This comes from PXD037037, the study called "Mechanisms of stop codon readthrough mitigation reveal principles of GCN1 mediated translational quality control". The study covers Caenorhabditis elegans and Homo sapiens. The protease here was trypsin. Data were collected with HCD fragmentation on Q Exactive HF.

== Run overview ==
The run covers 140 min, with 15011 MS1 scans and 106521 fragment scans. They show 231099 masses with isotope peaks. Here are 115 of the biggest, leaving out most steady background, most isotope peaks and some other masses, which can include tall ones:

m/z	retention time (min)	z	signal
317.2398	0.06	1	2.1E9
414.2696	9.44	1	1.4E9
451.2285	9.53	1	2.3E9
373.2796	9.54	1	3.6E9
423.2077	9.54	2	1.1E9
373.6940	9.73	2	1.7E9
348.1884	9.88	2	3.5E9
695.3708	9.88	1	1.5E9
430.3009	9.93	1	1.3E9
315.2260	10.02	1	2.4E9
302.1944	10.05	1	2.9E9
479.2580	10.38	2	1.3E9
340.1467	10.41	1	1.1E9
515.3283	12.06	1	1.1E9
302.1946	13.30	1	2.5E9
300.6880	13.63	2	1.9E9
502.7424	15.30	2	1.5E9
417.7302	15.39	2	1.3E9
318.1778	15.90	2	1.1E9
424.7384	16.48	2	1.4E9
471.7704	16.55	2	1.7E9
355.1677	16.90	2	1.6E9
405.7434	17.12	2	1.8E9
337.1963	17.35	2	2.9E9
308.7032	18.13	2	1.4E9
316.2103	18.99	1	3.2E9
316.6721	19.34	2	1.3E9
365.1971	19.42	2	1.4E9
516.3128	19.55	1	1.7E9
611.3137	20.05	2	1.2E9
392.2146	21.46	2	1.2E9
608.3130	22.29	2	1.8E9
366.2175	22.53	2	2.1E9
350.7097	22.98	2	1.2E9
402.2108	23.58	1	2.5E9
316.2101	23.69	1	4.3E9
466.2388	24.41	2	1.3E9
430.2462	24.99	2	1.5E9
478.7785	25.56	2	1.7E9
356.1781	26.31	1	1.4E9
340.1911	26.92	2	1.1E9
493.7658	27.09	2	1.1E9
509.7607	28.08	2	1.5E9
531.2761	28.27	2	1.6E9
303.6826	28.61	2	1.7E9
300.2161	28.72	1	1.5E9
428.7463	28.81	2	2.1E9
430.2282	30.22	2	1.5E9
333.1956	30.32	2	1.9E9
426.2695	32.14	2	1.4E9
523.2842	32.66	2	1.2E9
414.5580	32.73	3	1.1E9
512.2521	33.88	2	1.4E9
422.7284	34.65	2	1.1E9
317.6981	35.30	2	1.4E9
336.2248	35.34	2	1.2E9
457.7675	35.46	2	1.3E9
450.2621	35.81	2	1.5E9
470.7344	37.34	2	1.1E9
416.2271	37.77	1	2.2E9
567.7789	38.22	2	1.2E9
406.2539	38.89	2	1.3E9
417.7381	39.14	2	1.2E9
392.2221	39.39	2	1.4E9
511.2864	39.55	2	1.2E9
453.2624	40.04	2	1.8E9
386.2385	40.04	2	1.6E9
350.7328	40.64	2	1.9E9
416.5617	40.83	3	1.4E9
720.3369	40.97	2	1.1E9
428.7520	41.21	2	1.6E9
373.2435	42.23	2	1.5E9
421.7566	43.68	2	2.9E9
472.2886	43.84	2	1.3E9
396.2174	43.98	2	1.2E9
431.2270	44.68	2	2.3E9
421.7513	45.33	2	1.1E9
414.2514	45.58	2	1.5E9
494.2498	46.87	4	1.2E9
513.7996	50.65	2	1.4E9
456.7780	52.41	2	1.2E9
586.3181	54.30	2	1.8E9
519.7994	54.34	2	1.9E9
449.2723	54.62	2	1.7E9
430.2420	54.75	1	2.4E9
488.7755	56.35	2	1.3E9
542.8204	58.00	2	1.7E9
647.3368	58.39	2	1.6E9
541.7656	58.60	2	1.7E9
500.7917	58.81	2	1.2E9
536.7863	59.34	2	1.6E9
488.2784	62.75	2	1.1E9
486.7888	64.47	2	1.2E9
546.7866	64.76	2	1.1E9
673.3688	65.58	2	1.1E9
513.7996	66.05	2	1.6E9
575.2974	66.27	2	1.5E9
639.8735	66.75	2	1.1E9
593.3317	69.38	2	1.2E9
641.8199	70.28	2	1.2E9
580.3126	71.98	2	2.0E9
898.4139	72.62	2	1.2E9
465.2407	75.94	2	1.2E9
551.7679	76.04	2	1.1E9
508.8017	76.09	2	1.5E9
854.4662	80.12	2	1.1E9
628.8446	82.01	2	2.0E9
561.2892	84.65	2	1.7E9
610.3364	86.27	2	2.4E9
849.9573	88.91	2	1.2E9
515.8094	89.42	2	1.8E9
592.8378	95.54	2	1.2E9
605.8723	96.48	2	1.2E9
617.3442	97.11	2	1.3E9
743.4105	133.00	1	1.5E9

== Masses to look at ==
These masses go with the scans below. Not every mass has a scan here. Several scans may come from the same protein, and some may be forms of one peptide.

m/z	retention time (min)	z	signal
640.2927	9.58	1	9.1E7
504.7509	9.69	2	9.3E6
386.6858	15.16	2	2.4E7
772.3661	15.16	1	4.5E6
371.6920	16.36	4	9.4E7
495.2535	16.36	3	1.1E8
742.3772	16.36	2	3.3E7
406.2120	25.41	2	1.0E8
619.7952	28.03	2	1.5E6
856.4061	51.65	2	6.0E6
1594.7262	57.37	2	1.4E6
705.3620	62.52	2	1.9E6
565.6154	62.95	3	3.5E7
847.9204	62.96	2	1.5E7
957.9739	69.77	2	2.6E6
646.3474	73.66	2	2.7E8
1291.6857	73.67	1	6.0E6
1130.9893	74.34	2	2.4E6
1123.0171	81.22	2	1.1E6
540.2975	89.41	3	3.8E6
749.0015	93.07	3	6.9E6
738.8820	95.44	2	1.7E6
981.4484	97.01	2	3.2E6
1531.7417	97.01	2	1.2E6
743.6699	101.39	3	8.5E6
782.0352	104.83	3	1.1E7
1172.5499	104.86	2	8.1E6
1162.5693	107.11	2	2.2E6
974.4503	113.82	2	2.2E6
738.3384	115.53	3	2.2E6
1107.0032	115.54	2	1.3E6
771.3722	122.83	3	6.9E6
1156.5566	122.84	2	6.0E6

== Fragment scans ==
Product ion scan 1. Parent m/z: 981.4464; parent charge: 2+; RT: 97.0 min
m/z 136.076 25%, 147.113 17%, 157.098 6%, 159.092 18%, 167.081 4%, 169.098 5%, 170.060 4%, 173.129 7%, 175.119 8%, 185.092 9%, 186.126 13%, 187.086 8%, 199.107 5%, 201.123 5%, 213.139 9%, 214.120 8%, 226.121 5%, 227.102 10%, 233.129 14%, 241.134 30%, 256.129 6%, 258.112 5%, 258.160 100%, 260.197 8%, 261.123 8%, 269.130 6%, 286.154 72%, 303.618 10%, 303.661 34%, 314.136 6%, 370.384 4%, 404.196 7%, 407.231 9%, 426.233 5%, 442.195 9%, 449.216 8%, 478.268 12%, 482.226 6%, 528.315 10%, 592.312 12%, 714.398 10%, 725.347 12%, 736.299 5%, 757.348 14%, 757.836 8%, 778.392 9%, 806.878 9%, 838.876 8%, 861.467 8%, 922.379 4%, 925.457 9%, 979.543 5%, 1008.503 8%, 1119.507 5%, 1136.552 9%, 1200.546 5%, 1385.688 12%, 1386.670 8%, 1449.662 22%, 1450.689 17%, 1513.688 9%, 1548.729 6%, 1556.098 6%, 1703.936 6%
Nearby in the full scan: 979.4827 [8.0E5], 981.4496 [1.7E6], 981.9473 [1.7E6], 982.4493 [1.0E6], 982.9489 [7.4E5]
Assigned peaks: y1 = 147.113, y2 = 260.197, y3 = 407.231, y4 = 478.268, y5 = 592.312, y6 = 778.392, y7 = 925.457, y9 = 1200.546, y12 = 1513.688, y12^2 = 757.348, y13^2 = 838.876, b2 = 286.154, b3 = 449.216, y5-CH4SO = 528.315, y7-CH4SO = 861.467, y8-CH4SO = 1008.503, y9-CH4SO = 1136.552, y12-CH4SO^2 = 725.347, y13-CH4SO^2 = 806.878, a2 = 258.160, int PS-CO = 157.098, int PS-H2O = 167.081, int PS = 185.092, int YP-CO = 233.129, int YP = 261.123, int PSE = 314.136, int PSEQ = 442.195, int PSEQM(ox)F = 736.299, imm. Y = 136.076, imm. W = 159.092
Top candidate: WVYPSEQM(ox)FWNAM(ox)LK
Conf.: very high
Not ruled out: none
From: Holocytochrome c-type synthase (HCCS, P53701, Homo sapiens)

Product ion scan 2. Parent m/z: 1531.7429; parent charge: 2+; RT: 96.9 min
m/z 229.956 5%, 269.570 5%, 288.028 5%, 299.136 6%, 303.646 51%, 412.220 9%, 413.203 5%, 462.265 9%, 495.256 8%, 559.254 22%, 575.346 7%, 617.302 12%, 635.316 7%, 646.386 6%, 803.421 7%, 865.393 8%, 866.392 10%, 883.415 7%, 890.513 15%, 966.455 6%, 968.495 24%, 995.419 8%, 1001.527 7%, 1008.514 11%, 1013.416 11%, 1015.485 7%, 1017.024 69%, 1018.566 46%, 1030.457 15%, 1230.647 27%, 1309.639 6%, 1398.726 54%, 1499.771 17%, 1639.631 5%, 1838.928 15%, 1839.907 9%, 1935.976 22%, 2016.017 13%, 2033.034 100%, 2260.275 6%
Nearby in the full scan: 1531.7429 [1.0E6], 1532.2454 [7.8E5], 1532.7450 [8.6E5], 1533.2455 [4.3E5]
Assigned peaks: y4 = 462.265, y5 = 575.346, y6 = 646.386, y8 = 890.513, y9 = 1018.566, y11 = 1230.647, y13 = 1398.726, y14 = 1499.771, y17 = 1838.928, y18 = 1935.976, y18^2 = 968.495, y19 = 2033.034, y19^2 = 1017.024, b8 = 883.415, b9 = 1030.457, y9-NH3 = 1001.527, y19-NH3 = 2016.017, y19-NH3^2 = 1008.514, b8-H2O = 865.393, b8-NH3 = 866.392, b9-NH3 = 1013.416, int PSN = 299.136, int LDPS = 413.203, int PSNLM(ox) = 559.254, int PPPNQT = 635.316
Top candidate: ENLDPSNLM(ox)PPPNQTPAPDQPFALSTVR
Conf.: high
Not ruled out: none
From: Holocytochrome c-type synthase (HCCS, P53701, Homo sapiens)

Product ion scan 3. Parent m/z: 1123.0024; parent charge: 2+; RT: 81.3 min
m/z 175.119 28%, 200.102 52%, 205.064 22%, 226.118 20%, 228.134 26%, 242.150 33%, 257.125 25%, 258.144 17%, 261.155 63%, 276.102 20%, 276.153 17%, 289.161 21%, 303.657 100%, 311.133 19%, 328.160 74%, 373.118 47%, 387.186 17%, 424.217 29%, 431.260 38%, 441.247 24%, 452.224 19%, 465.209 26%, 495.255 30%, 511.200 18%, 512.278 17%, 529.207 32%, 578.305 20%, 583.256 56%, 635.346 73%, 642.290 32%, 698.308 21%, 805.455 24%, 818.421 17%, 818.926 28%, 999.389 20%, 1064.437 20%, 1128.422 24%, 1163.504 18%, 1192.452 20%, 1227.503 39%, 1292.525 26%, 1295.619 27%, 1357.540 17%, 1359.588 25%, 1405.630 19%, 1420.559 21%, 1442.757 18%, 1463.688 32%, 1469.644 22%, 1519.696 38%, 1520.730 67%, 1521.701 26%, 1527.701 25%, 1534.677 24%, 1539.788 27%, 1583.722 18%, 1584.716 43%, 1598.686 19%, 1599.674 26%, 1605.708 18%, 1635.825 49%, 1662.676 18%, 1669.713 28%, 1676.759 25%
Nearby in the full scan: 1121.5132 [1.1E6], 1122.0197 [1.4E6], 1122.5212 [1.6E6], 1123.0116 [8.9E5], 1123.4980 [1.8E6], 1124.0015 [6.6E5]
Assigned peaks: y1 = 175.119, y2 = 289.161, y3 = 452.224, y4 = 583.256, y9 = 1192.452, y11 = 1420.559, y13 = 1662.676, b2 = 200.102, b3 = 328.160, b4 = 441.247, b5 = 512.278, y10-CH4SO = 1227.503, y12-CH4SO = 1469.644, y13-CH4SO = 1598.686, y14-CH4SO = 1669.713, b3-NH3 = 311.133, b4-NH3 = 424.217, b5-NH3 = 495.255
Top candidate: AQQLAAELEVEM(ox)M(ox)ADMYNR
Conf.: high
Not ruled out: none
From: Mitochondrial import inner membrane translocase subunit Tim10 (TIMM10, P62072, Homo sapiens)

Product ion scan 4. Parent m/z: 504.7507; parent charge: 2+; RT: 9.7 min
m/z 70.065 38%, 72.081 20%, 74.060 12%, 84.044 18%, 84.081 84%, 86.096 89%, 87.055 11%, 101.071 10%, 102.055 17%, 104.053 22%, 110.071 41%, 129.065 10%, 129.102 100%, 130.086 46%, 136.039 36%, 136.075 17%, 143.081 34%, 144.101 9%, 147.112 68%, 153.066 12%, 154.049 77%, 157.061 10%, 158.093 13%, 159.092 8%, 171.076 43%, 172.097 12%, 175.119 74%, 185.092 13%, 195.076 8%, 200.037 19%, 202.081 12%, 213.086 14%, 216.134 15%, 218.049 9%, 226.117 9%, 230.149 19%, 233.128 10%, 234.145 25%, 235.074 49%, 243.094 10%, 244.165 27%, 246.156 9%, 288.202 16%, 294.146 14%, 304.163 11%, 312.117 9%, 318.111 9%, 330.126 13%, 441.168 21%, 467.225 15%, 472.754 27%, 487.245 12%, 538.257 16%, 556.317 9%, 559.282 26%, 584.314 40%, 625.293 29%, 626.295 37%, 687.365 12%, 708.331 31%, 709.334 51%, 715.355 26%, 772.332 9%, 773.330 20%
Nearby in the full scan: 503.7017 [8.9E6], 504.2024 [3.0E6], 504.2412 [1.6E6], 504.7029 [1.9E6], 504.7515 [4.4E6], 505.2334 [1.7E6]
Assigned peaks: y1 = 147.112, y2 = 294.146, b5 = 584.314, b6 = 715.355, y1-H2O = 129.102, y1-NH3 = 130.086, y2-CH4SO = 230.149, a5 = 556.317, a6 = 687.365, precursor-CH4SO^2 = 472.754, imm. E-H2O = 84.044, imm. K-NH3 = 84.081, imm. L/I = 86.096, imm. Q = 101.071, imm. E = 102.055, imm. M = 104.053
Top candidate: RLQGEMM(ox)K
Conf.: high
Not ruled out: none
From: Vesicle-associated membrane protein-associated protein A (VAPA, Q9P0L0, Homo sapiens)

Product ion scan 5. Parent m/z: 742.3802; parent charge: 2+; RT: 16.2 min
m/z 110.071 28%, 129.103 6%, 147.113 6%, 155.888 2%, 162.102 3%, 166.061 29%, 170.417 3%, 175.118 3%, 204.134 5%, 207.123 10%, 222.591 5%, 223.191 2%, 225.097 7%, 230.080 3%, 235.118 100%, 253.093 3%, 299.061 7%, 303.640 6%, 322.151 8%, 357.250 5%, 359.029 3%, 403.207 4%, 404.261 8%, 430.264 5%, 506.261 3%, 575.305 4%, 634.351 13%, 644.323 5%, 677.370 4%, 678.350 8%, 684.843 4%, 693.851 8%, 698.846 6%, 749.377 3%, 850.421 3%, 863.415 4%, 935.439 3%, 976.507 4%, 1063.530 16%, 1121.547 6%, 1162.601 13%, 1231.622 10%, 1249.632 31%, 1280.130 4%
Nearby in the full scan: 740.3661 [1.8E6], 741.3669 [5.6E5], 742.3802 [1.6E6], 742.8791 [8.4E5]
Assigned peaks: y1 = 147.113, y3 = 404.261, y5 = 634.351, y6 = 749.377, y7 = 863.415, y8 = 976.507, y9 = 1063.530, y10 = 1162.601, y11 = 1249.632, y12^2 = 693.851, b2 = 235.118, b3 = 322.151, y1-H2O = 129.103, y11-H2O = 1231.622, y12-H2O^2 = 684.843, b4-H2O = 403.207, a2 = 207.123, int HS = 225.097, imm. H = 110.071
Top candidate: PHSVSLNDTETRK
Conf.: very high
Not ruled out: none
From: Vesicle-associated membrane protein-associated protein A (VAPA, Q9P0L0, Homo sapiens)

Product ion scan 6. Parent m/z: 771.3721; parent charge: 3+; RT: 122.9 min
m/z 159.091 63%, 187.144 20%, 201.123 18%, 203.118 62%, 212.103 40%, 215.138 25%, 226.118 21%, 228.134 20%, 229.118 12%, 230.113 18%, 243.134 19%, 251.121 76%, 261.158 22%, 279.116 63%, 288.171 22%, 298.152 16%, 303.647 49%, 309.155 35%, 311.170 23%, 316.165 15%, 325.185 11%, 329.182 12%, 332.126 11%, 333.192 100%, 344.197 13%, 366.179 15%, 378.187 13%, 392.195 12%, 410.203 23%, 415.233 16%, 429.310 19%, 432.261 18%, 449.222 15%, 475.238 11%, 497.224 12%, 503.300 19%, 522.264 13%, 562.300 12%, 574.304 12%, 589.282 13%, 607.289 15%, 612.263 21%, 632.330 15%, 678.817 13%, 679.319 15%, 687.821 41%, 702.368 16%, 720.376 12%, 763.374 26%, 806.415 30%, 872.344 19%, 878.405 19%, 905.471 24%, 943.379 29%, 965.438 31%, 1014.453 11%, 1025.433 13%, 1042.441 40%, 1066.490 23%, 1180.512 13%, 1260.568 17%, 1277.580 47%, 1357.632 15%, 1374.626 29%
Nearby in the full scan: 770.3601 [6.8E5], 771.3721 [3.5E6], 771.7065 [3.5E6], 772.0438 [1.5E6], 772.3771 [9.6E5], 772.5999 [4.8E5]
Assigned peaks: y2 = 333.192, y3 = 432.261, y4 = 503.300, y5 = 632.330, y6 = 763.374, y7 = 878.405, y8 = 965.438, y9 = 1066.490, y10 = 1180.512, y11 = 1277.580, y12 = 1374.626, y12^2 = 687.821, b2 = 279.116, b3 = 378.187, b5 = 607.289, b6 = 720.376, y2-NH3 = 316.165, y3-NH3 = 415.233, y11-NH3 = 1260.568, y12-H2O^2 = 678.817, y12-NH3^2 = 679.319, b5-H2O = 589.282, b6-H2O = 702.368, a2 = 251.121, int TI-CO = 187.144, int PN = 212.103, int TI = 215.138, int VQ = 228.134, int QT = 230.113, int IF = 261.158, int PPN = 309.155, int VQT-H2O = 311.170, int VQT = 329.182, int MEA = 332.126, int PPNT = 410.203, int PPNTSD = 612.263, imm. W = 159.091
Top candidate: FMVQTIFAPPNTSDMEAVWK
Conf.: very high
Not ruled out: none
From: Vesicle-associated membrane protein-associated protein A (VAPA, Q9P0L0, Homo sapiens)

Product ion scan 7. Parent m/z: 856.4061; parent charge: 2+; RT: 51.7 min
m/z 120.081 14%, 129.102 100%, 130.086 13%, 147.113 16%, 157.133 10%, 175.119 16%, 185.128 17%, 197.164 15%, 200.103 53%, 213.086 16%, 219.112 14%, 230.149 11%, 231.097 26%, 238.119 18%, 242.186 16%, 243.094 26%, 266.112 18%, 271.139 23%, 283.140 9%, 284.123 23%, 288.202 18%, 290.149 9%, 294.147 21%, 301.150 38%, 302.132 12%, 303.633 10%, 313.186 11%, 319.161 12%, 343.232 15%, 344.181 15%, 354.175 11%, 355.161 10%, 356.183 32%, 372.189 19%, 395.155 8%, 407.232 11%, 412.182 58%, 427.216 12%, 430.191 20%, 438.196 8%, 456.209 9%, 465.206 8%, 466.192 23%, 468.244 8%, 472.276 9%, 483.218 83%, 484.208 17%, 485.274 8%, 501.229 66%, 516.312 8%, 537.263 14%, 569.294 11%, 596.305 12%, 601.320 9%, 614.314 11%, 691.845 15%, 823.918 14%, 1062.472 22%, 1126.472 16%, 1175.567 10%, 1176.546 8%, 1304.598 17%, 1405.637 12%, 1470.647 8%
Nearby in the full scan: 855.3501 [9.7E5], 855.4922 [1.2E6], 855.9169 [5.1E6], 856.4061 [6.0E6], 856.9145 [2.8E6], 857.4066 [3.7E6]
Assigned peaks: y1 = 147.113, y2 = 294.147, y3 = 407.232, y9 = 1126.472, b2 = 242.186, b3 = 343.232, b4 = 472.276, b10 = 1175.567, b11 = 1304.598, y1-H2O = 129.102, y1-NH3 = 130.086, y2-CH4SO = 230.149, y5-CH4SO = 601.320, y9-CH4SO = 1062.472, precursor-CH4SO^2 = 823.918
Top candidate: KLTELSMQDEELM(ox)K with an M+1 precursor
Conf.: moderate
Not ruled out: KLTELSMQ(deam)DEELM(ox)K, very low
The extra dalton could be deamidation or an isotope peak.
From: Mitochondrial import inner membrane translocase subunit Tim10 (TIMM10, P62072, Homo sapiens), if the peptide is right

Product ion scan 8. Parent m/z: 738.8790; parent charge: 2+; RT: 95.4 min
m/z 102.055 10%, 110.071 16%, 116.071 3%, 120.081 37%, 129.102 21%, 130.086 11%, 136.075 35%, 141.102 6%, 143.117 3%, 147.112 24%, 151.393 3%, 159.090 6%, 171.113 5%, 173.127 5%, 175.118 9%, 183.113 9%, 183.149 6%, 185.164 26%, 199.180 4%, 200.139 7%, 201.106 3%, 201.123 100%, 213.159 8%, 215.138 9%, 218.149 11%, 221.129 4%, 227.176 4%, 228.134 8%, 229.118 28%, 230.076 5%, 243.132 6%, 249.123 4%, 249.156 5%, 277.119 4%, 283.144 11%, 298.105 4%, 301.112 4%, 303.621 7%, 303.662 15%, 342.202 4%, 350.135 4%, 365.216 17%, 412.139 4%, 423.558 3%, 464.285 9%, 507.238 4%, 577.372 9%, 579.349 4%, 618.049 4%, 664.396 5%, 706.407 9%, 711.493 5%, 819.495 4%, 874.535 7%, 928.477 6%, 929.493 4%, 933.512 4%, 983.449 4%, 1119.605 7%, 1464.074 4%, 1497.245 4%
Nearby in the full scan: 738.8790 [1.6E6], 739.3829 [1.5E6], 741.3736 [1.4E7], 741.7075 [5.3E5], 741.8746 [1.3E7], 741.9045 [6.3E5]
Assigned peaks: y1 = 147.112, y2 = 218.149, y3 = 365.216, y4 = 464.285, y5 = 577.372, y6 = 706.407, y7 = 819.495, y10 = 1119.605, b2 = 229.118, y1-H2O = 129.102, y1-NH3 = 130.086, y2-H2O = 200.139, a2 = 201.123, int IV-CO = 185.164, int IV = 213.159, int LE-CO = 215.138, int NI = 228.134, int LE = 243.132, int GEN = 301.112, int EIV = 342.202, imm. E = 102.055, imm. F = 120.081
Top candidate: DLEGENIEIVFAK
Conf.: very high
Not ruled out: none
From: Heterogeneous nuclear ribonucleoprotein Q (SYNCRIP, O60506, Homo sapiens)

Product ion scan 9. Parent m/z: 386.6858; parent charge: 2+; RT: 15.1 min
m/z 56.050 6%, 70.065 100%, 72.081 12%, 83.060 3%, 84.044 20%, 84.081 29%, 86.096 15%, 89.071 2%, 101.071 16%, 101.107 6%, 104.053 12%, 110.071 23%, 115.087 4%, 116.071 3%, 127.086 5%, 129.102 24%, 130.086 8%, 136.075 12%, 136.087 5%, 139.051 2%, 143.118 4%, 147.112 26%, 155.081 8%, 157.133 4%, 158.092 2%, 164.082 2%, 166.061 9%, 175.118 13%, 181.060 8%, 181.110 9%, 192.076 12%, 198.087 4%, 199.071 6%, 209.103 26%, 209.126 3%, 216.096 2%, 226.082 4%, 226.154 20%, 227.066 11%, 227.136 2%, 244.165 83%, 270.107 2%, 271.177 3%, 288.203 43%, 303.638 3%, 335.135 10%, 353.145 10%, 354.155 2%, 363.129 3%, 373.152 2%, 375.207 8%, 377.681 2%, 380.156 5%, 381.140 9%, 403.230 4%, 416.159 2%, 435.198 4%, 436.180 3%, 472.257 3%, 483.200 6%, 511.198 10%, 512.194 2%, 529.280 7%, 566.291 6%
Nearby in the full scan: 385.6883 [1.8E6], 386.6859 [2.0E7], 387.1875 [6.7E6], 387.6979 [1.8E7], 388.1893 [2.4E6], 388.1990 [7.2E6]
Assigned peaks: y1 = 147.112, y2 = 244.165, y3 = 375.207, y4 = 472.257, y5 = 529.280, y1-H2O = 129.102, y1-NH3 = 130.086, y2-H2O = 226.154, y2-NH3 = 227.136, b2-H2O = 226.082, b2-NH3 = 227.066, b4-H2O = 380.156, b4-NH3 = 381.140, b5-H2O = 511.198, a1 = 101.071, a2 = 216.096, precursor-H2O^2 = 377.681, int GP-CO = 127.086, int GP = 155.081, int DGP = 270.107, imm. P = 70.065, imm. Q-NH3 = 84.044, imm. K-NH3 = 84.081, imm. K = 101.107, imm. M = 104.053
Top candidate: QDGPMPK
Conf.: very high
Not ruled out: none
From: Vesicle-associated membrane protein-associated protein A (VAPA, Q9P0L0, Homo sapiens)

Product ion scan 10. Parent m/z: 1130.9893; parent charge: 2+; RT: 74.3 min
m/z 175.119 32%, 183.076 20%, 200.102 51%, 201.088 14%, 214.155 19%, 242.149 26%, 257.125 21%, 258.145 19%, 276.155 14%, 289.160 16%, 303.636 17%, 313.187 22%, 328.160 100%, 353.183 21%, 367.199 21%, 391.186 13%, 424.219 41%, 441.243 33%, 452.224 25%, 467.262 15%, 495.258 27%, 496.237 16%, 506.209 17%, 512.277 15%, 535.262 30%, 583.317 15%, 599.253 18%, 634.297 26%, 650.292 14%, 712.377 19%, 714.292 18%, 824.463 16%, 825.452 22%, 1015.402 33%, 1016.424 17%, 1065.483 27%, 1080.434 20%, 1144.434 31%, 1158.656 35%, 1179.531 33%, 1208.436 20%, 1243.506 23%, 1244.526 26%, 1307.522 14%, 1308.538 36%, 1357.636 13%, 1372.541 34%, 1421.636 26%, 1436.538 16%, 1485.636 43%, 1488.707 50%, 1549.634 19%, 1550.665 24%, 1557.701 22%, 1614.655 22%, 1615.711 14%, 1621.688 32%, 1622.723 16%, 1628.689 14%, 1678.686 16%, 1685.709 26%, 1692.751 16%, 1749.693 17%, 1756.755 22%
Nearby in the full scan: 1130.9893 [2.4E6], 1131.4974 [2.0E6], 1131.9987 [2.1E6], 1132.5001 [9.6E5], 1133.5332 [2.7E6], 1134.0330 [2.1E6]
Compared with scan 3, this peptide measures about 15.97 Da heavier. The peaks in common include scan 3's b2, b3, b4, b5, y1, y2 and y3. Shifted by that mass: that scan's y9 to 1208.436, y11 to 1436.538, y13 to 1678.686.
Assigned peaks: y1 = 175.119, y2 = 289.160, y3 = 452.224, y4 = 599.253, y5 = 714.292, y9 = 1208.436, y10 = 1307.522, y11 = 1436.538, y12 = 1549.634, y13 = 1678.686, y14 = 1749.693, b2 = 200.102, b3 = 328.160, b4 = 441.243, b5 = 512.277, b6 = 583.317, b8 = 825.452, y4-CH4SO = 535.262, y5-CH4SO = 650.292, y9-CH4SO = 1144.434, y10-CH4SO = 1243.506, y11-CH4SO = 1372.541, y12-CH4SO = 1485.636, y14-CH4SO = 1685.709, y15-CH4SO = 1756.755, b2-NH3 = 183.076, b4-NH3 = 424.219, b5-NH3 = 495.258, int QLA = 313.187
Top candidate: AQQLAAELEVEM(diox)MADM(ox)YNR
Conf.: low
Not ruled out: AQQLAAELEVEMM(diox)ADM(ox)YNR, very low
Positional isomers that this scan does not fully resolve.
From: Mitochondrial import inner membrane translocase subunit Tim10 (TIMM10, P62072, Homo sapiens)

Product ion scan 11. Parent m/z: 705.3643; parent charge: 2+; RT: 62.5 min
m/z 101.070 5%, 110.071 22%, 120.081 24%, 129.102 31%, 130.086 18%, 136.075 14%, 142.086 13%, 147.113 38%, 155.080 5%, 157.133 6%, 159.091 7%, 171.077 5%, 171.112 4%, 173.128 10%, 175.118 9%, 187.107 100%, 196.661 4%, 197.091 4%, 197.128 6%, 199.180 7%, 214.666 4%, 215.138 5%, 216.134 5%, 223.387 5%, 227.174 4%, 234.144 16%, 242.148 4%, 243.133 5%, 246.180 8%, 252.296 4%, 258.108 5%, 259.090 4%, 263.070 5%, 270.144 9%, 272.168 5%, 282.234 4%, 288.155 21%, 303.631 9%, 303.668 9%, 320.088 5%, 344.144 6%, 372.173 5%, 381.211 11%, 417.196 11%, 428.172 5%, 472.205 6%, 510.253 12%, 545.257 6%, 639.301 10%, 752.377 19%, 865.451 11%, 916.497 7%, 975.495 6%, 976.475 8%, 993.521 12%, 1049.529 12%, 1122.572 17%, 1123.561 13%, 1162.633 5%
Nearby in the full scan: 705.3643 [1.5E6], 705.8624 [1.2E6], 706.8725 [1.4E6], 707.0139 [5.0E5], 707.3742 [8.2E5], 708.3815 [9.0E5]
Assigned peaks: y1 = 147.113, y2 = 234.144, y3 = 381.211, y4 = 510.253, y5 = 639.301, y6 = 752.377, y7 = 865.451, y8 = 993.521, y9 = 1122.572, b2 = 288.155, b3 = 417.196, b4 = 545.257, y1-H2O = 129.102, y1-NH3 = 130.086, y2-H2O = 216.134, b2-H2O = 270.144, int LEE = 372.173, imm. Q = 101.070, imm. F = 120.081
Top candidate: TK(cm)EQILEEFSK
Conf.: moderate
Not ruled out: none
From: Heterogeneous nuclear ribonucleoprotein Q (SYNCRIP, O60506, Homo sapiens), if the peptide is right

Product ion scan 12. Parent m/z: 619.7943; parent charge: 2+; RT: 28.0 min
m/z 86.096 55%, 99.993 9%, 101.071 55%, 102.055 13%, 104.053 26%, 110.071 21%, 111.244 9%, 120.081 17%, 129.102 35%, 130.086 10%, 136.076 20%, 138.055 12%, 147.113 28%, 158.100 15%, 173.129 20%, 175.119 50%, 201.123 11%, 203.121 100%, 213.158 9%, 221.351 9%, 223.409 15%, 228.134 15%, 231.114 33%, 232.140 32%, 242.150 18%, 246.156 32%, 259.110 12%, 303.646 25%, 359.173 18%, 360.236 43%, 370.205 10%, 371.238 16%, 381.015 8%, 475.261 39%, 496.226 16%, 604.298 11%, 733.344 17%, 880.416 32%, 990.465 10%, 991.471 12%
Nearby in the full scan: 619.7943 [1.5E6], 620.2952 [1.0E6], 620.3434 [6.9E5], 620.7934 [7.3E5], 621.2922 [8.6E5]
Assigned peaks: y1 = 147.113, y3 = 360.236, y4 = 475.261, y5 = 604.298, y6 = 733.344, y7 = 880.416, b2 = 231.114, b3 = 359.173, y1-H2O = 129.102, y1-NH3 = 130.086, y8-H2O = 990.465, y8-NH3^2 = 496.226, a2 = 203.121, int VQ = 228.134, imm. Q = 101.071, imm. E = 102.055, imm. M = 104.053, imm. F = 120.081, y8-H2O 13C = 991.471
Top candidate: MVQFEEN(deam)GRK
Conf.: high
Not ruled out: none
From: T-complex protein 1 subunit gamma (CCT3, P49368, Homo sapiens)

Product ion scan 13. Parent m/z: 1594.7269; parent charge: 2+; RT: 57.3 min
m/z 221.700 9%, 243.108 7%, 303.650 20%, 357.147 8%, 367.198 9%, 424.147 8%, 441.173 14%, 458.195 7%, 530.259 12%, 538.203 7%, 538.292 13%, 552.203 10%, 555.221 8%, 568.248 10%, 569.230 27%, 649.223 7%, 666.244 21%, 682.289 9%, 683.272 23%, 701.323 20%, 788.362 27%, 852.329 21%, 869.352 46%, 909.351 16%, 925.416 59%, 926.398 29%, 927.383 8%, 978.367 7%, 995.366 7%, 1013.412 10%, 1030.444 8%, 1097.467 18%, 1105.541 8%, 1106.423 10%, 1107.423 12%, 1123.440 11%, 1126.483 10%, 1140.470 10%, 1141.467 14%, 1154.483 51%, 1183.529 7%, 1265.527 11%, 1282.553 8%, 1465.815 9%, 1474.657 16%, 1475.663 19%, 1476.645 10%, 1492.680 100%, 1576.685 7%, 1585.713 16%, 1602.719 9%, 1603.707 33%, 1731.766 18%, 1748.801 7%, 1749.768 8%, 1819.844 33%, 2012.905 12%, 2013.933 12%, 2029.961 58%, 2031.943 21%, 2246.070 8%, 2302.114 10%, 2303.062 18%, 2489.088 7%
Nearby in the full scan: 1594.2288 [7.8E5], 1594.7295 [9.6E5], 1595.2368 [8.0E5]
Assigned peaks: y3 = 367.198, y4 = 530.259, y6 = 701.323, y7 = 788.362, y8 = 925.416, y10 = 1097.467, y11 = 1154.483, y12 = 1282.553, y14 = 1492.680, y16 = 1748.801, y17 = 1819.844, y19 = 2029.961, y22 = 2302.114, b4 = 458.195, b9 = 1030.444, y12-NH3 = 1265.527, y14-H2O = 1474.657, y14-NH3 = 1475.663, y15-H2O = 1602.719, y15-NH3 = 1603.707, y16-NH3 = 1731.766, b4-NH3 = 441.173, b5-H2O = 568.248, b5-NH3 = 569.230, b6-H2O = 682.289, b6-NH3 = 683.272, b7-NH3 = 869.352, b9-NH3 = 1013.412, b10-H2O = 1140.470, b10-NH3 = 1141.467, precursor-NH3^2 = 1585.713, int NQ = 243.108
Top candidate: QTNNQNWGSQPIAQQPLQGGDHSGNYGYK with an M+1 precursor
Conf.: moderate
Not ruled out: QTNNQNWGSQ(deam)PIAQQPLQGGDHSGNYGYK, very low
The extra dalton could be deamidation or an isotope peak.
From: Heterogeneous nuclear ribonucleoprotein Q (SYNCRIP, O60506, Homo sapiens)

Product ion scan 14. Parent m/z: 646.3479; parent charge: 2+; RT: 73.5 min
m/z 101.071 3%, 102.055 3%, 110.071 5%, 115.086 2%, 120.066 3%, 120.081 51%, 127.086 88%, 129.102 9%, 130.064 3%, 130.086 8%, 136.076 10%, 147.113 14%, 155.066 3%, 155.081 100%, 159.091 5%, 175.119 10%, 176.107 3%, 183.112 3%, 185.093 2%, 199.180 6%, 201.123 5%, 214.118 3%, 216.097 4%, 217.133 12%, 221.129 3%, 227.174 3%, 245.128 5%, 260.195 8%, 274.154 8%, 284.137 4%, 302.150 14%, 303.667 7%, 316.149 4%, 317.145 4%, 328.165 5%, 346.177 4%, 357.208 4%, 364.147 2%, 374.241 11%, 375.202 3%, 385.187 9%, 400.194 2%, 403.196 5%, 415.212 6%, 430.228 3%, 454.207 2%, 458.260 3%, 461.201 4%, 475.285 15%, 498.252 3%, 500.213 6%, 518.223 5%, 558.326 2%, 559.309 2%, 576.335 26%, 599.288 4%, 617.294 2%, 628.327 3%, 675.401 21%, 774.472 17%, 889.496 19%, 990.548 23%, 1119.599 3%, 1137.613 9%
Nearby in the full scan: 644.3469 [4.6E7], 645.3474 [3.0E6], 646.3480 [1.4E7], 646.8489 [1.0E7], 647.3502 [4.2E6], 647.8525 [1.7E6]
Assigned peaks: y1 = 147.113, y2 = 260.195, y3 = 374.241, y4 = 475.285, y5 = 576.335, y6 = 675.401, y7 = 774.472, y8 = 889.496, y9 = 990.548, y10 = 1137.613, b2 = 155.081, b3 = 302.150, b4 = 403.196, b5 = 518.223, b6 = 617.294, y1-H2O = 129.102, y1-NH3 = 130.086, y3-NH3 = 357.208, y4-NH3 = 458.260, y5-H2O = 558.326, y5-NH3 = 559.309, y10-H2O = 1119.599, b3-H2O = 284.137, b4-H2O = 385.187, b5-H2O = 500.213, b6-H2O = 599.288, a2 = 127.086, a3 = 274.154, a4 = 375.202, int VT-H2O = 183.112, int VT = 201.123, int TN = 216.097, int PF-CO = 217.133, int PF = 245.128, int TDV = 316.149, int TTN = 317.145, int PFT-H2O = 328.165, int PFT = 346.177, int FTD = 364.147, int TTNL = 430.228, int PFTD = 461.201, imm. F = 120.081
Top candidate: GPFTDVVTTNLK
Conf.: very high
Not ruled out: none
From: Vesicle-associated membrane protein-associated protein A (VAPA, Q9P0L0, Homo sapiens) (or a close relative)

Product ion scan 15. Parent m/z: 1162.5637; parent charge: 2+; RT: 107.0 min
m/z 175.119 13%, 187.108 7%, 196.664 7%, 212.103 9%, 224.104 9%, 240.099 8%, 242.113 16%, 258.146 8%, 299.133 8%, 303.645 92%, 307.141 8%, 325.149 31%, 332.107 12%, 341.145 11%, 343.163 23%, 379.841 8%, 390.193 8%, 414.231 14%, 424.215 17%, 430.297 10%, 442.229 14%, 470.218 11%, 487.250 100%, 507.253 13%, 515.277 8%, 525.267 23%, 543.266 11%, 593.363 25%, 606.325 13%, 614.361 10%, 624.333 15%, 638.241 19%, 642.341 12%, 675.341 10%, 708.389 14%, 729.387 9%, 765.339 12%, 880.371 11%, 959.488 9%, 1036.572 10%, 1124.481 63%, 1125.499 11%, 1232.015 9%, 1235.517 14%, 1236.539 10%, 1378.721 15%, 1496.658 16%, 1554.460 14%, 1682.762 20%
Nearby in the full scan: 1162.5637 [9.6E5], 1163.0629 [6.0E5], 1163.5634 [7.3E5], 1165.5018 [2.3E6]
Assigned peaks: y3 = 390.193, y4 = 487.250, y6 = 765.339, y7 = 880.371, y9 = 1124.481, y12 = 1496.658, y14 = 1682.762, b3 = 242.113, b4 = 343.163, b5 = 442.229, b7 = 642.341, b8 = 729.387, b10 = 959.488, y2-H2O = 258.146, y4-NH3 = 470.218, y10-NH3 = 1235.517, b3-H2O = 224.104, b4-H2O = 325.149, b5-H2O = 424.215, b6-H2O = 525.267, b7-H2O = 624.333, a5 = 414.231, int VS = 187.108, int PN = 212.103, int PNE = 341.145, int PFDYD = 638.241
Top candidate: PGSTVTVSVMLQPFDYDPNEK
Conf.: very high
Not ruled out: none
From: Vesicle-associated membrane protein-associated protein A (VAPA, Q9P0L0, Homo sapiens)

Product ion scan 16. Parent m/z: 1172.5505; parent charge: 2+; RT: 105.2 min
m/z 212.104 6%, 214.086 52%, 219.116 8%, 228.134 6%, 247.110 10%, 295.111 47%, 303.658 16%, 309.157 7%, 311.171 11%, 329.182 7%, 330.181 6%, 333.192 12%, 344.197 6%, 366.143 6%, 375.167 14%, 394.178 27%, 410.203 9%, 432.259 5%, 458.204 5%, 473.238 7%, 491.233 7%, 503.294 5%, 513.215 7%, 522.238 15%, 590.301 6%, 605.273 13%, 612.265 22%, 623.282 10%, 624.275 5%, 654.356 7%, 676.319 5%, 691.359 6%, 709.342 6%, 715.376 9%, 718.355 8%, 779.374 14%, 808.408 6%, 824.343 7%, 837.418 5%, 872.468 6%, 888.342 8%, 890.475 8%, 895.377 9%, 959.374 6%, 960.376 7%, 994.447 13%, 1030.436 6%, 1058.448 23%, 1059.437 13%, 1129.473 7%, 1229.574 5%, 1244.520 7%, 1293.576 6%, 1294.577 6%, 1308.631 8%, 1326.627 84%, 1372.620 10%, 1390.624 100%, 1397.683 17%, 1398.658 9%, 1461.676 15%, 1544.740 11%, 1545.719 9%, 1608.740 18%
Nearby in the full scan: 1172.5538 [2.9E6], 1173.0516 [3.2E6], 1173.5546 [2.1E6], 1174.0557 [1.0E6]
Against scan 6, this peptide measures about 31.99 Da heavier. The peaks in common include that scan's y2, y3 and y4.
Assigned peaks: y2 = 333.192, y3 = 432.259, y4 = 503.294, y6 = 779.374, y11 = 1293.576, y12 = 1390.624, y13 = 1461.676, y14 = 1608.740, b2 = 295.111, b3 = 394.178, b4 = 522.238, b5 = 623.282, y6-CH4SO = 715.376, y11-CH4SO = 1229.574, y12-CH4SO = 1326.627, y12-H2O = 1372.620, y14-CH4SO = 1544.740, b3-CH4SO = 330.181, b5-H2O = 605.273, b6-H2O = 718.355, b8-CH4SO = 890.475, int PPN = 309.157, int VQT-H2O = 311.171, int VQT = 329.182, int M(ox)VQ = 375.167, int PPNT = 410.203, int PPNTSD = 612.265, y11 13C = 1294.577
Top candidate: FM(ox)VQTIFAPPNTSDM(ox)EAVWK
Conf.: very high
Not ruled out: none
From: Vesicle-associated membrane protein-associated protein A (VAPA, Q9P0L0, Homo sapiens)

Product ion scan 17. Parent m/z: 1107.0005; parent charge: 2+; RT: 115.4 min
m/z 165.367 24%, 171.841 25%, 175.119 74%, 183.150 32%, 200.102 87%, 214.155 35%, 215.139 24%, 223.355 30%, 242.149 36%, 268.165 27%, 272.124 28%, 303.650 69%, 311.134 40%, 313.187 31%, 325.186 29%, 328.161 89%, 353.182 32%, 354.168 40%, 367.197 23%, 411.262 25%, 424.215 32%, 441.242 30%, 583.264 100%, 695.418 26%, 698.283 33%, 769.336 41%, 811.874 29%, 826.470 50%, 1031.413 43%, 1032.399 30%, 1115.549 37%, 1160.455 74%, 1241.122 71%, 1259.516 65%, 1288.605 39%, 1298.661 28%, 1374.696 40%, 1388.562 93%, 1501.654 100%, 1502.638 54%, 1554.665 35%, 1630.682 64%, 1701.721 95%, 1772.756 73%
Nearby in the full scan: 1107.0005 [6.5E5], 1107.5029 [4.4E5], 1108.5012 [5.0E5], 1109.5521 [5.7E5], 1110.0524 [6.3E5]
Compared with scan 3, this peptide measures about 32.00 Da lighter. Shared peaks include scan 3's b2, b3, b4, y1 and y4. Shifted by that mass: scan 3's y9 to 1160.455, y11 to 1388.562, y13 to 1630.682.
Assigned peaks: y1 = 175.119, y4 = 583.264, y5 = 698.283, y6 = 769.336, y8 = 1031.413, y9 = 1160.455, y10 = 1259.516, y11 = 1388.562, y12 = 1501.654, y13 = 1630.682, y14 = 1701.721, y15 = 1772.756, b2 = 200.102, b3 = 328.161, b4 = 441.242, b3-NH3 = 311.134, b4-NH3 = 424.215, int QL-CO = 214.155, int QL = 242.149, int AAE = 272.124, int QLA = 313.187
Top candidate: AQQLAAELEVEMMADMYNR
Conf.: very high
Not ruled out: none
From: Mitochondrial import inner membrane translocase subunit Tim10 (TIMM10, P62072, Homo sapiens)

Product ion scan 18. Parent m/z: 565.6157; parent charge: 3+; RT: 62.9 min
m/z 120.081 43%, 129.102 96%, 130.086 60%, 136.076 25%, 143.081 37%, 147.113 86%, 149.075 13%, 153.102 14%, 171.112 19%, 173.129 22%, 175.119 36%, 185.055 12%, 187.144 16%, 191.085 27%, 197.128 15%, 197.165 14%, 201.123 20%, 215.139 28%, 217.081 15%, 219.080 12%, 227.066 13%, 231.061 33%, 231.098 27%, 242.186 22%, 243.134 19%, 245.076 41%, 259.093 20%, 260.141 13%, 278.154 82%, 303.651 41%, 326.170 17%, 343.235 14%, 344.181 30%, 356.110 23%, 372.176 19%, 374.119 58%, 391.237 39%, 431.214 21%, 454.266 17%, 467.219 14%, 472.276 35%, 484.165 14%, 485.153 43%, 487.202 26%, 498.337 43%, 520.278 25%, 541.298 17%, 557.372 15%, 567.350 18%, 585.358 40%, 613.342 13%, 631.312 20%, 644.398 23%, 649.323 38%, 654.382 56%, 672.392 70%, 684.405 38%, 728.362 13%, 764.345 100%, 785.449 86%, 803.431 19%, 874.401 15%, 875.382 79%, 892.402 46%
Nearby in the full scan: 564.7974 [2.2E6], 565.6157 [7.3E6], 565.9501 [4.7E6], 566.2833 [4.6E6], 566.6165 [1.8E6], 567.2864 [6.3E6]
Assigned peaks: y1 = 147.113, y2 = 278.154, y3 = 391.237, y4 = 520.278, y5 = 649.323, y6 = 764.345, y7 = 892.402, b2 = 242.186, b3 = 343.235, b4 = 472.276, b5 = 585.358, b6 = 672.392, b7 = 803.431, y1-H2O = 129.102, y1-NH3 = 130.086, y2-H2O = 260.141, y5-H2O = 631.312, y7-H2O = 874.401, y7-NH3 = 875.382, b4-H2O = 454.266, b5-H2O = 567.350, b6-H2O = 654.382, a6 = 644.398, int LS-CO = 173.129, int LT-CO = 187.144, int SM-CO = 191.085, int LT-H2O = 197.128, int LS = 201.123, int LT = 215.139, int DE-CO = 217.081, int SM = 219.080, int DE-H2O = 227.066, int TE = 231.098, int EL = 243.134, int DE = 245.076, int EE = 259.093, int LTE-H2O = 326.170, int LTE = 344.181, int DEE-H2O = 356.110, int EEL = 372.176, int DEE = 374.119, int TELS = 431.214, int DEEL = 487.202
Top candidate: KLTELSMQDEELMK
Conf.: very high
Not ruled out: none
From: Mitochondrial import inner membrane translocase subunit Tim10 (TIMM10, P62072, Homo sapiens)

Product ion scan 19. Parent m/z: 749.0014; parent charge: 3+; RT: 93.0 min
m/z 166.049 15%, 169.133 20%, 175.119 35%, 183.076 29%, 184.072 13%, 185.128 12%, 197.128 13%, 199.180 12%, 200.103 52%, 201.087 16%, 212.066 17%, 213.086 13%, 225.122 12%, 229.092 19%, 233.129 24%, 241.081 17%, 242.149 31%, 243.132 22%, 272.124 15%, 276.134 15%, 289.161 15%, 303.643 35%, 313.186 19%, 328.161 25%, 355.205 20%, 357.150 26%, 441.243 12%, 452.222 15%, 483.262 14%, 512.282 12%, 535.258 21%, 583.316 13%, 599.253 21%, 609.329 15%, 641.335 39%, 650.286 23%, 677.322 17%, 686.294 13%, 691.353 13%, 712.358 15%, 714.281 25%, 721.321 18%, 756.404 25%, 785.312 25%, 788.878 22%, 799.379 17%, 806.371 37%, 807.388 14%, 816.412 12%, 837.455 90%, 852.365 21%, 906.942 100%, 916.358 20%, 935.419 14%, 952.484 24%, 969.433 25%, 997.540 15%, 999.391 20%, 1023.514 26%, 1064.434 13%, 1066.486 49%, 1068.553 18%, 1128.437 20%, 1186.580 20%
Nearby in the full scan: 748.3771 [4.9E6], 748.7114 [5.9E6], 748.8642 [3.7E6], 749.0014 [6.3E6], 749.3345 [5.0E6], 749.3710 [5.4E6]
The same neutral mass as scan 3, at another charge, but 12 min later. A modification may sit on another residue here, which would move the fragments between the two sites. Recurring here: that scan's b2, b3, b4, b5, y1, y2 and y3.
Assigned peaks: y1 = 175.119, y2 = 289.161, y3 = 452.222, y4 = 599.253, y5 = 714.281, y6 = 785.312, y7 = 916.358, b2 = 200.103, b3 = 328.161, b4 = 441.243, b5 = 512.282, b6 = 583.316, b7 = 712.358, y4-CH4SO = 535.258, y5-CH4SO = 650.286, y6-CH4SO = 721.321, y7-CH4SO = 852.365, y8-CH4SO = 999.391, y9-CH4SO = 1128.437, b2-NH3 = 183.076, int AAE = 272.124, int QLA = 313.186
Top candidate: AQQLAAELEVEM(ox)MADM(ox)YNR
Conf.: very high
Not ruled out: none
From: Mitochondrial import inner membrane translocase subunit Tim10 (TIMM10, P62072, Homo sapiens)

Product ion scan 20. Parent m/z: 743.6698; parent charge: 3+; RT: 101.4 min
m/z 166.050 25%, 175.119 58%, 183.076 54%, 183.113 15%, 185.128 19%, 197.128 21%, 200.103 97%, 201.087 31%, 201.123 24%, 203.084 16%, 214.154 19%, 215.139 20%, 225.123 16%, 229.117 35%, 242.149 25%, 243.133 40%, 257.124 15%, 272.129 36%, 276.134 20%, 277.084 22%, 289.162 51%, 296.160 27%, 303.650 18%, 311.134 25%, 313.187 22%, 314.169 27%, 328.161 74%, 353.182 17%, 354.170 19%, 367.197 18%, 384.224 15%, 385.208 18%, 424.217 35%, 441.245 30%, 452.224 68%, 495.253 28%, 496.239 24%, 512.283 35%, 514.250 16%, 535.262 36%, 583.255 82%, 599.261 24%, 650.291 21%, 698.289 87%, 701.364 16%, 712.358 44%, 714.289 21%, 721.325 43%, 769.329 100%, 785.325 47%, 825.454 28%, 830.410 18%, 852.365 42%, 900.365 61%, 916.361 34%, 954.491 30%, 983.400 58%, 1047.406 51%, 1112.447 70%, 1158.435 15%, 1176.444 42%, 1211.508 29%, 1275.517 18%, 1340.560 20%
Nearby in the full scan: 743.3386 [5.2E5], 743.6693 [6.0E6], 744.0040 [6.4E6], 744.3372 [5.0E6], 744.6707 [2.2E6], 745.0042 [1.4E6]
Assigned peaks: y1 = 175.119, y2 = 289.162, y3 = 452.224, y5 = 698.289, y6 = 769.329, y7 = 900.365, y8 = 1047.406, y9 = 1176.444, y10 = 1275.517, b2 = 200.103, b3 = 328.161, b4 = 441.245, b5 = 512.283, b7 = 712.358, b8 = 825.454, b9 = 954.491, y8-CH4SO = 983.400, y9-CH4SO = 1112.447, y9-H2O = 1158.435, y11-CH4SO = 1340.560, b2-NH3 = 183.076, b3-NH3 = 311.134, b4-NH3 = 424.217, b5-NH3 = 495.253, int LA = 185.128, int AE = 201.087, int EV-CO = 201.123, int MA = 203.084, int QL-CO = 214.154, int EL-CO = 215.139, int EL-H2O = 225.123, int EV = 229.117, int QL = 242.149, int EL = 243.133, int QQ = 257.124, int EM(ox) = 277.084, int AEL-H2O = 296.160, int QLA = 313.187, int AEL = 314.169, int QLAA = 384.224, int LAAE = 385.208
Top candidate: AQQLAAELEVEM(ox)MADMYNR
Conf.: low
Not ruled out: AQQLAAELEVEMM(ox)ADMYNR, low; AQQLAAELEVEMMADM(ox)YNR, very low
Positional isomers that this scan does not fully resolve.
From: Mitochondrial import inner membrane translocase subunit Tim10 (TIMM10, P62072, Homo sapiens)

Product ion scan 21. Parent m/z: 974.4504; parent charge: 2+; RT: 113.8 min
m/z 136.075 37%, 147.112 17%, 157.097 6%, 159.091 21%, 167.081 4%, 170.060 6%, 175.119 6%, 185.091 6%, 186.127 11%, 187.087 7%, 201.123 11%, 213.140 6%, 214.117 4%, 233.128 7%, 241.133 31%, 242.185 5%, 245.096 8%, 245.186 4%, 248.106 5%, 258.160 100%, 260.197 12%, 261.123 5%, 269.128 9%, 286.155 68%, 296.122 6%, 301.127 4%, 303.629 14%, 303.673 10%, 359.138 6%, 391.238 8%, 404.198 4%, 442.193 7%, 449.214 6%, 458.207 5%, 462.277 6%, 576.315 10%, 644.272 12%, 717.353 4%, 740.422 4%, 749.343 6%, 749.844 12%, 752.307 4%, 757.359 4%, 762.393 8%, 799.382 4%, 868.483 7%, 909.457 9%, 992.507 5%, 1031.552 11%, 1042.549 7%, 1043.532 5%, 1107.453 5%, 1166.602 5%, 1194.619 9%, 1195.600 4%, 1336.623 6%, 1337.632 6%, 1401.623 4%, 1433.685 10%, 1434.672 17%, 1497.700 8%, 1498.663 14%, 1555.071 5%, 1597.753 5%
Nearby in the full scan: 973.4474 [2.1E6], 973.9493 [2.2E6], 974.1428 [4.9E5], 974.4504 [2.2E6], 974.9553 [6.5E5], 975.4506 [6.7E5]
Assigned peaks: y1 = 147.112, y2 = 260.197, y3 = 391.238, y4 = 462.277, y5 = 576.315, y6 = 762.393, y7 = 909.457, y11 = 1401.623, y12 = 1498.663, y12^2 = 749.844, b2 = 286.155, b3 = 449.214, y2-H2O = 242.185, y12-CH4SO = 1434.672, a2 = 258.160, int PS-CO = 157.097, int PS-H2O = 167.081, int PS = 185.091, int YP-CO = 233.128, int YP = 261.123, int WN = 301.127, imm. Y = 136.075, imm. W = 159.091
Top candidate: WVYPSEQ(deam)M(ox)FWNAMLK with an M+1 precursor
Conf.: moderate
Not ruled out: WVYPSEQM(ox)FWNAMLK with an M+2 precursor, very low
The extra dalton could be deamidation or an isotope peak.
From: Holocytochrome c-type synthase (HCCS, P53701, Homo sapiens)

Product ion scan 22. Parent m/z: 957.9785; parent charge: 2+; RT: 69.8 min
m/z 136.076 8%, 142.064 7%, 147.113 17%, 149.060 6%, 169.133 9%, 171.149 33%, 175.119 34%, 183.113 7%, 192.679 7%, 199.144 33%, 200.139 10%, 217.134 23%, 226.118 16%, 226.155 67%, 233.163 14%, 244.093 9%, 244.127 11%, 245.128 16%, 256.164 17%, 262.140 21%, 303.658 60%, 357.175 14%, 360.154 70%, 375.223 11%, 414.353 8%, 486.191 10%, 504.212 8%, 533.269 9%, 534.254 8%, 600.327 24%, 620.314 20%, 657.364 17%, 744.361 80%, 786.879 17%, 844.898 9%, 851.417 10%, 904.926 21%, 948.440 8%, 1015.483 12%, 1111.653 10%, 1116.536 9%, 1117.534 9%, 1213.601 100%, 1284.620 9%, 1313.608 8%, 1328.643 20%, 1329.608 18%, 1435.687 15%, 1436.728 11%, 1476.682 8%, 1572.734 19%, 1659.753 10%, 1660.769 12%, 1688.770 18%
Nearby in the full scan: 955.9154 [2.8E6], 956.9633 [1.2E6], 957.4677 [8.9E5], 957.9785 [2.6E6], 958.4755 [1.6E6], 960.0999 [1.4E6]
Assigned peaks: y1 = 147.113, y2 = 262.140, y3 = 375.223, y5 = 600.327, y6 = 657.364, y10 = 1116.536, y11 = 1213.601, y12 = 1328.643, y14 = 1572.734, y14^2 = 786.879, b2 = 199.144, b3 = 256.164, y2-H2O = 244.127, a2 = 171.149, int QID = 357.175, int PFD = 360.154, y10 13C = 1117.534
Top candidate: VVGSPFDPTTEQGPQIDK
Conf.: very high
Not ruled out: none
From: Retinal dehydrogenase 2 (ALDH1A2, O94788, Homo sapiens)

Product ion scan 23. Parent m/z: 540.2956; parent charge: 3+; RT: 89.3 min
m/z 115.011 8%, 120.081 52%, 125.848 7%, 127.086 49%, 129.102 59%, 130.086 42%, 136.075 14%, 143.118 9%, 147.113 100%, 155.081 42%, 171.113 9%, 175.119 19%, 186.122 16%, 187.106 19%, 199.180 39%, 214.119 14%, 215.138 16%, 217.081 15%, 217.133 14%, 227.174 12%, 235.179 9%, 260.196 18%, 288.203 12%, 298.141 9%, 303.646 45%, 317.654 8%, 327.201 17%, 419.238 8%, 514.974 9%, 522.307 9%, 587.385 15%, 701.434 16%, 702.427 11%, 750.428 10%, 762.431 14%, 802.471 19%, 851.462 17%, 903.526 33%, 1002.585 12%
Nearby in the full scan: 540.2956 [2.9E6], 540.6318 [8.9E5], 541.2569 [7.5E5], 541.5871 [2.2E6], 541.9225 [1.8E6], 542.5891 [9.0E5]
Relative to scan 14, the neutral mass is about 327.18 Da heavier. Recurring here: scan 14's b2. Moved by the same mass: that scan's y2 to 587.385 (y4 here), y3 to 701.434 (y5 here), y4 to 802.471 (y6 here), y5 to 903.526 (y7 here), y6 to 1002.585 (y8 here).
Assigned peaks: y1 = 175.119, y2 = 288.203, y4 = 587.385, y5 = 701.434, y6 = 802.471, y7 = 903.526, y8 = 1002.585, b2 = 155.081, a2 = 127.086, imm. F = 120.081
Top candidate: GPFTDVVTTNLK(cm)LR
Conf.: moderate
Not ruled out: none
From: Vesicle-associated membrane protein-associated protein A (VAPA, Q9P0L0, Homo sapiens), if the peptide is right

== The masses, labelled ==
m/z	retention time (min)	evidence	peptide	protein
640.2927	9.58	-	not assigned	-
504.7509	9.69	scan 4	RLQGEMM(ox)K	VAPA
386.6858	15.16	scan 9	QDGPMPK	VAPA
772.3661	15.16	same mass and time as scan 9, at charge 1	QDGPMPK	VAPA
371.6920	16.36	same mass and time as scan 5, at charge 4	PHSVSLNDTETRK	VAPA
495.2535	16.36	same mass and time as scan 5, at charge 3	PHSVSLNDTETRK	VAPA
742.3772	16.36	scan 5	PHSVSLNDTETRK	VAPA
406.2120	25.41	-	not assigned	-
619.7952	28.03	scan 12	MVQFEEN(deam)GRK	CCT3
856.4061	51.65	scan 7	KLTELSMQDEELM(ox)K with an M+1 precursor (uncertain)	TIMM10, if the peptide is right
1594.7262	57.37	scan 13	QTNNQNWGSQPIAQQPLQGGDHSGNYGYK with an M+1 precursor (uncertain)	SYNCRIP
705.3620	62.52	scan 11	TK(cm)EQILEEFSK (uncertain)	SYNCRIP, if the peptide is right
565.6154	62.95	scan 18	KLTELSMQDEELMK	TIMM10
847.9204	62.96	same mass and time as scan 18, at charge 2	KLTELSMQDEELMK	TIMM10
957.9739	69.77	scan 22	VVGSPFDPTTEQGPQIDK	ALDH1A2
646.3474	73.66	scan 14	GPFTDVVTTNLK	VAPA (or a close relative)
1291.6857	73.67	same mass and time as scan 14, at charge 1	GPFTDVVTTNLK	VAPA (or a close relative)
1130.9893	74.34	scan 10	AQQLAAELEVEM(diox)MADM(ox)YNR (site uncertain)	TIMM10
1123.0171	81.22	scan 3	AQQLAAELEVEM(ox)M(ox)ADMYNR	TIMM10
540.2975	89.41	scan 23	GPFTDVVTTNLK(cm)LR (uncertain)	VAPA, if the peptide is right
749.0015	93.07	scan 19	AQQLAAELEVEM(ox)MADM(ox)YNR	TIMM10
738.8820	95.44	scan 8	DLEGENIEIVFAK	SYNCRIP
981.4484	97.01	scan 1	WVYPSEQM(ox)FWNAM(ox)LK	HCCS
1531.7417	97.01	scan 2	ENLDPSNLM(ox)PPPNQTPAPDQPFALSTVR	HCCS
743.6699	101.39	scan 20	AQQLAAELEVEM(ox)MADMYNR (site uncertain)	TIMM10
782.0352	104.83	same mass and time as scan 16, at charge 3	FM(ox)VQTIFAPPNTSDM(ox)EAVWK	VAPA
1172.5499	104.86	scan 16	FM(ox)VQTIFAPPNTSDM(ox)EAVWK	VAPA
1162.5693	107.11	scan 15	PGSTVTVSVMLQPFDYDPNEK	VAPA
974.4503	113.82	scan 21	WVYPSEQ(deam)M(ox)FWNAMLK with an M+1 precursor (uncertain)	HCCS
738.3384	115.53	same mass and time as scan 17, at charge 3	AQQLAAELEVEMMADMYNR	TIMM10
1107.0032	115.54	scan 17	AQQLAAELEVEMMADMYNR	TIMM10
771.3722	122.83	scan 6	FMVQTIFAPPNTSDMEAVWK	VAPA
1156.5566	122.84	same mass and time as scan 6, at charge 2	FMVQTIFAPPNTSDMEAVWK	VAPA

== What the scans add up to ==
- Scans 1, 2 and 21: 2 peptides of Holocytochrome c-type synthase (HCCS, P53701, Homo sapiens). These scans cover residues 77-104 and 118-132 of its 268 residues.
- Scans 3, 10, 17, 18, 19 and 20: 2 peptides of Mitochondrial import inner membrane translocase subunit Tim10 (TIMM10, P62072, Homo sapiens). These scans cover residues 6-24 and 68-81 of its 90 residues. Scan 7 may belong here too.
- Scans 4, 5, 6, 9, 14, 15 and 16: 6 peptides of Vesicle-associated membrane protein-associated protein A (VAPA, Q9P0L0, Homo sapiens). These scans cover residues 27-38, 70-90, 95-114, 155-174 and 181-188 of its 249 residues. 1 of the peptides could also come from a close relative. Scan 23 may belong here too.
- Scans 8 and 13: 2 peptides of Heterogeneous nuclear ribonucleoprotein Q (SYNCRIP, O60506, Homo sapiens). These scans cover residues 395-407 and 579-607 of its 623 residues. Scan 11 may belong here too.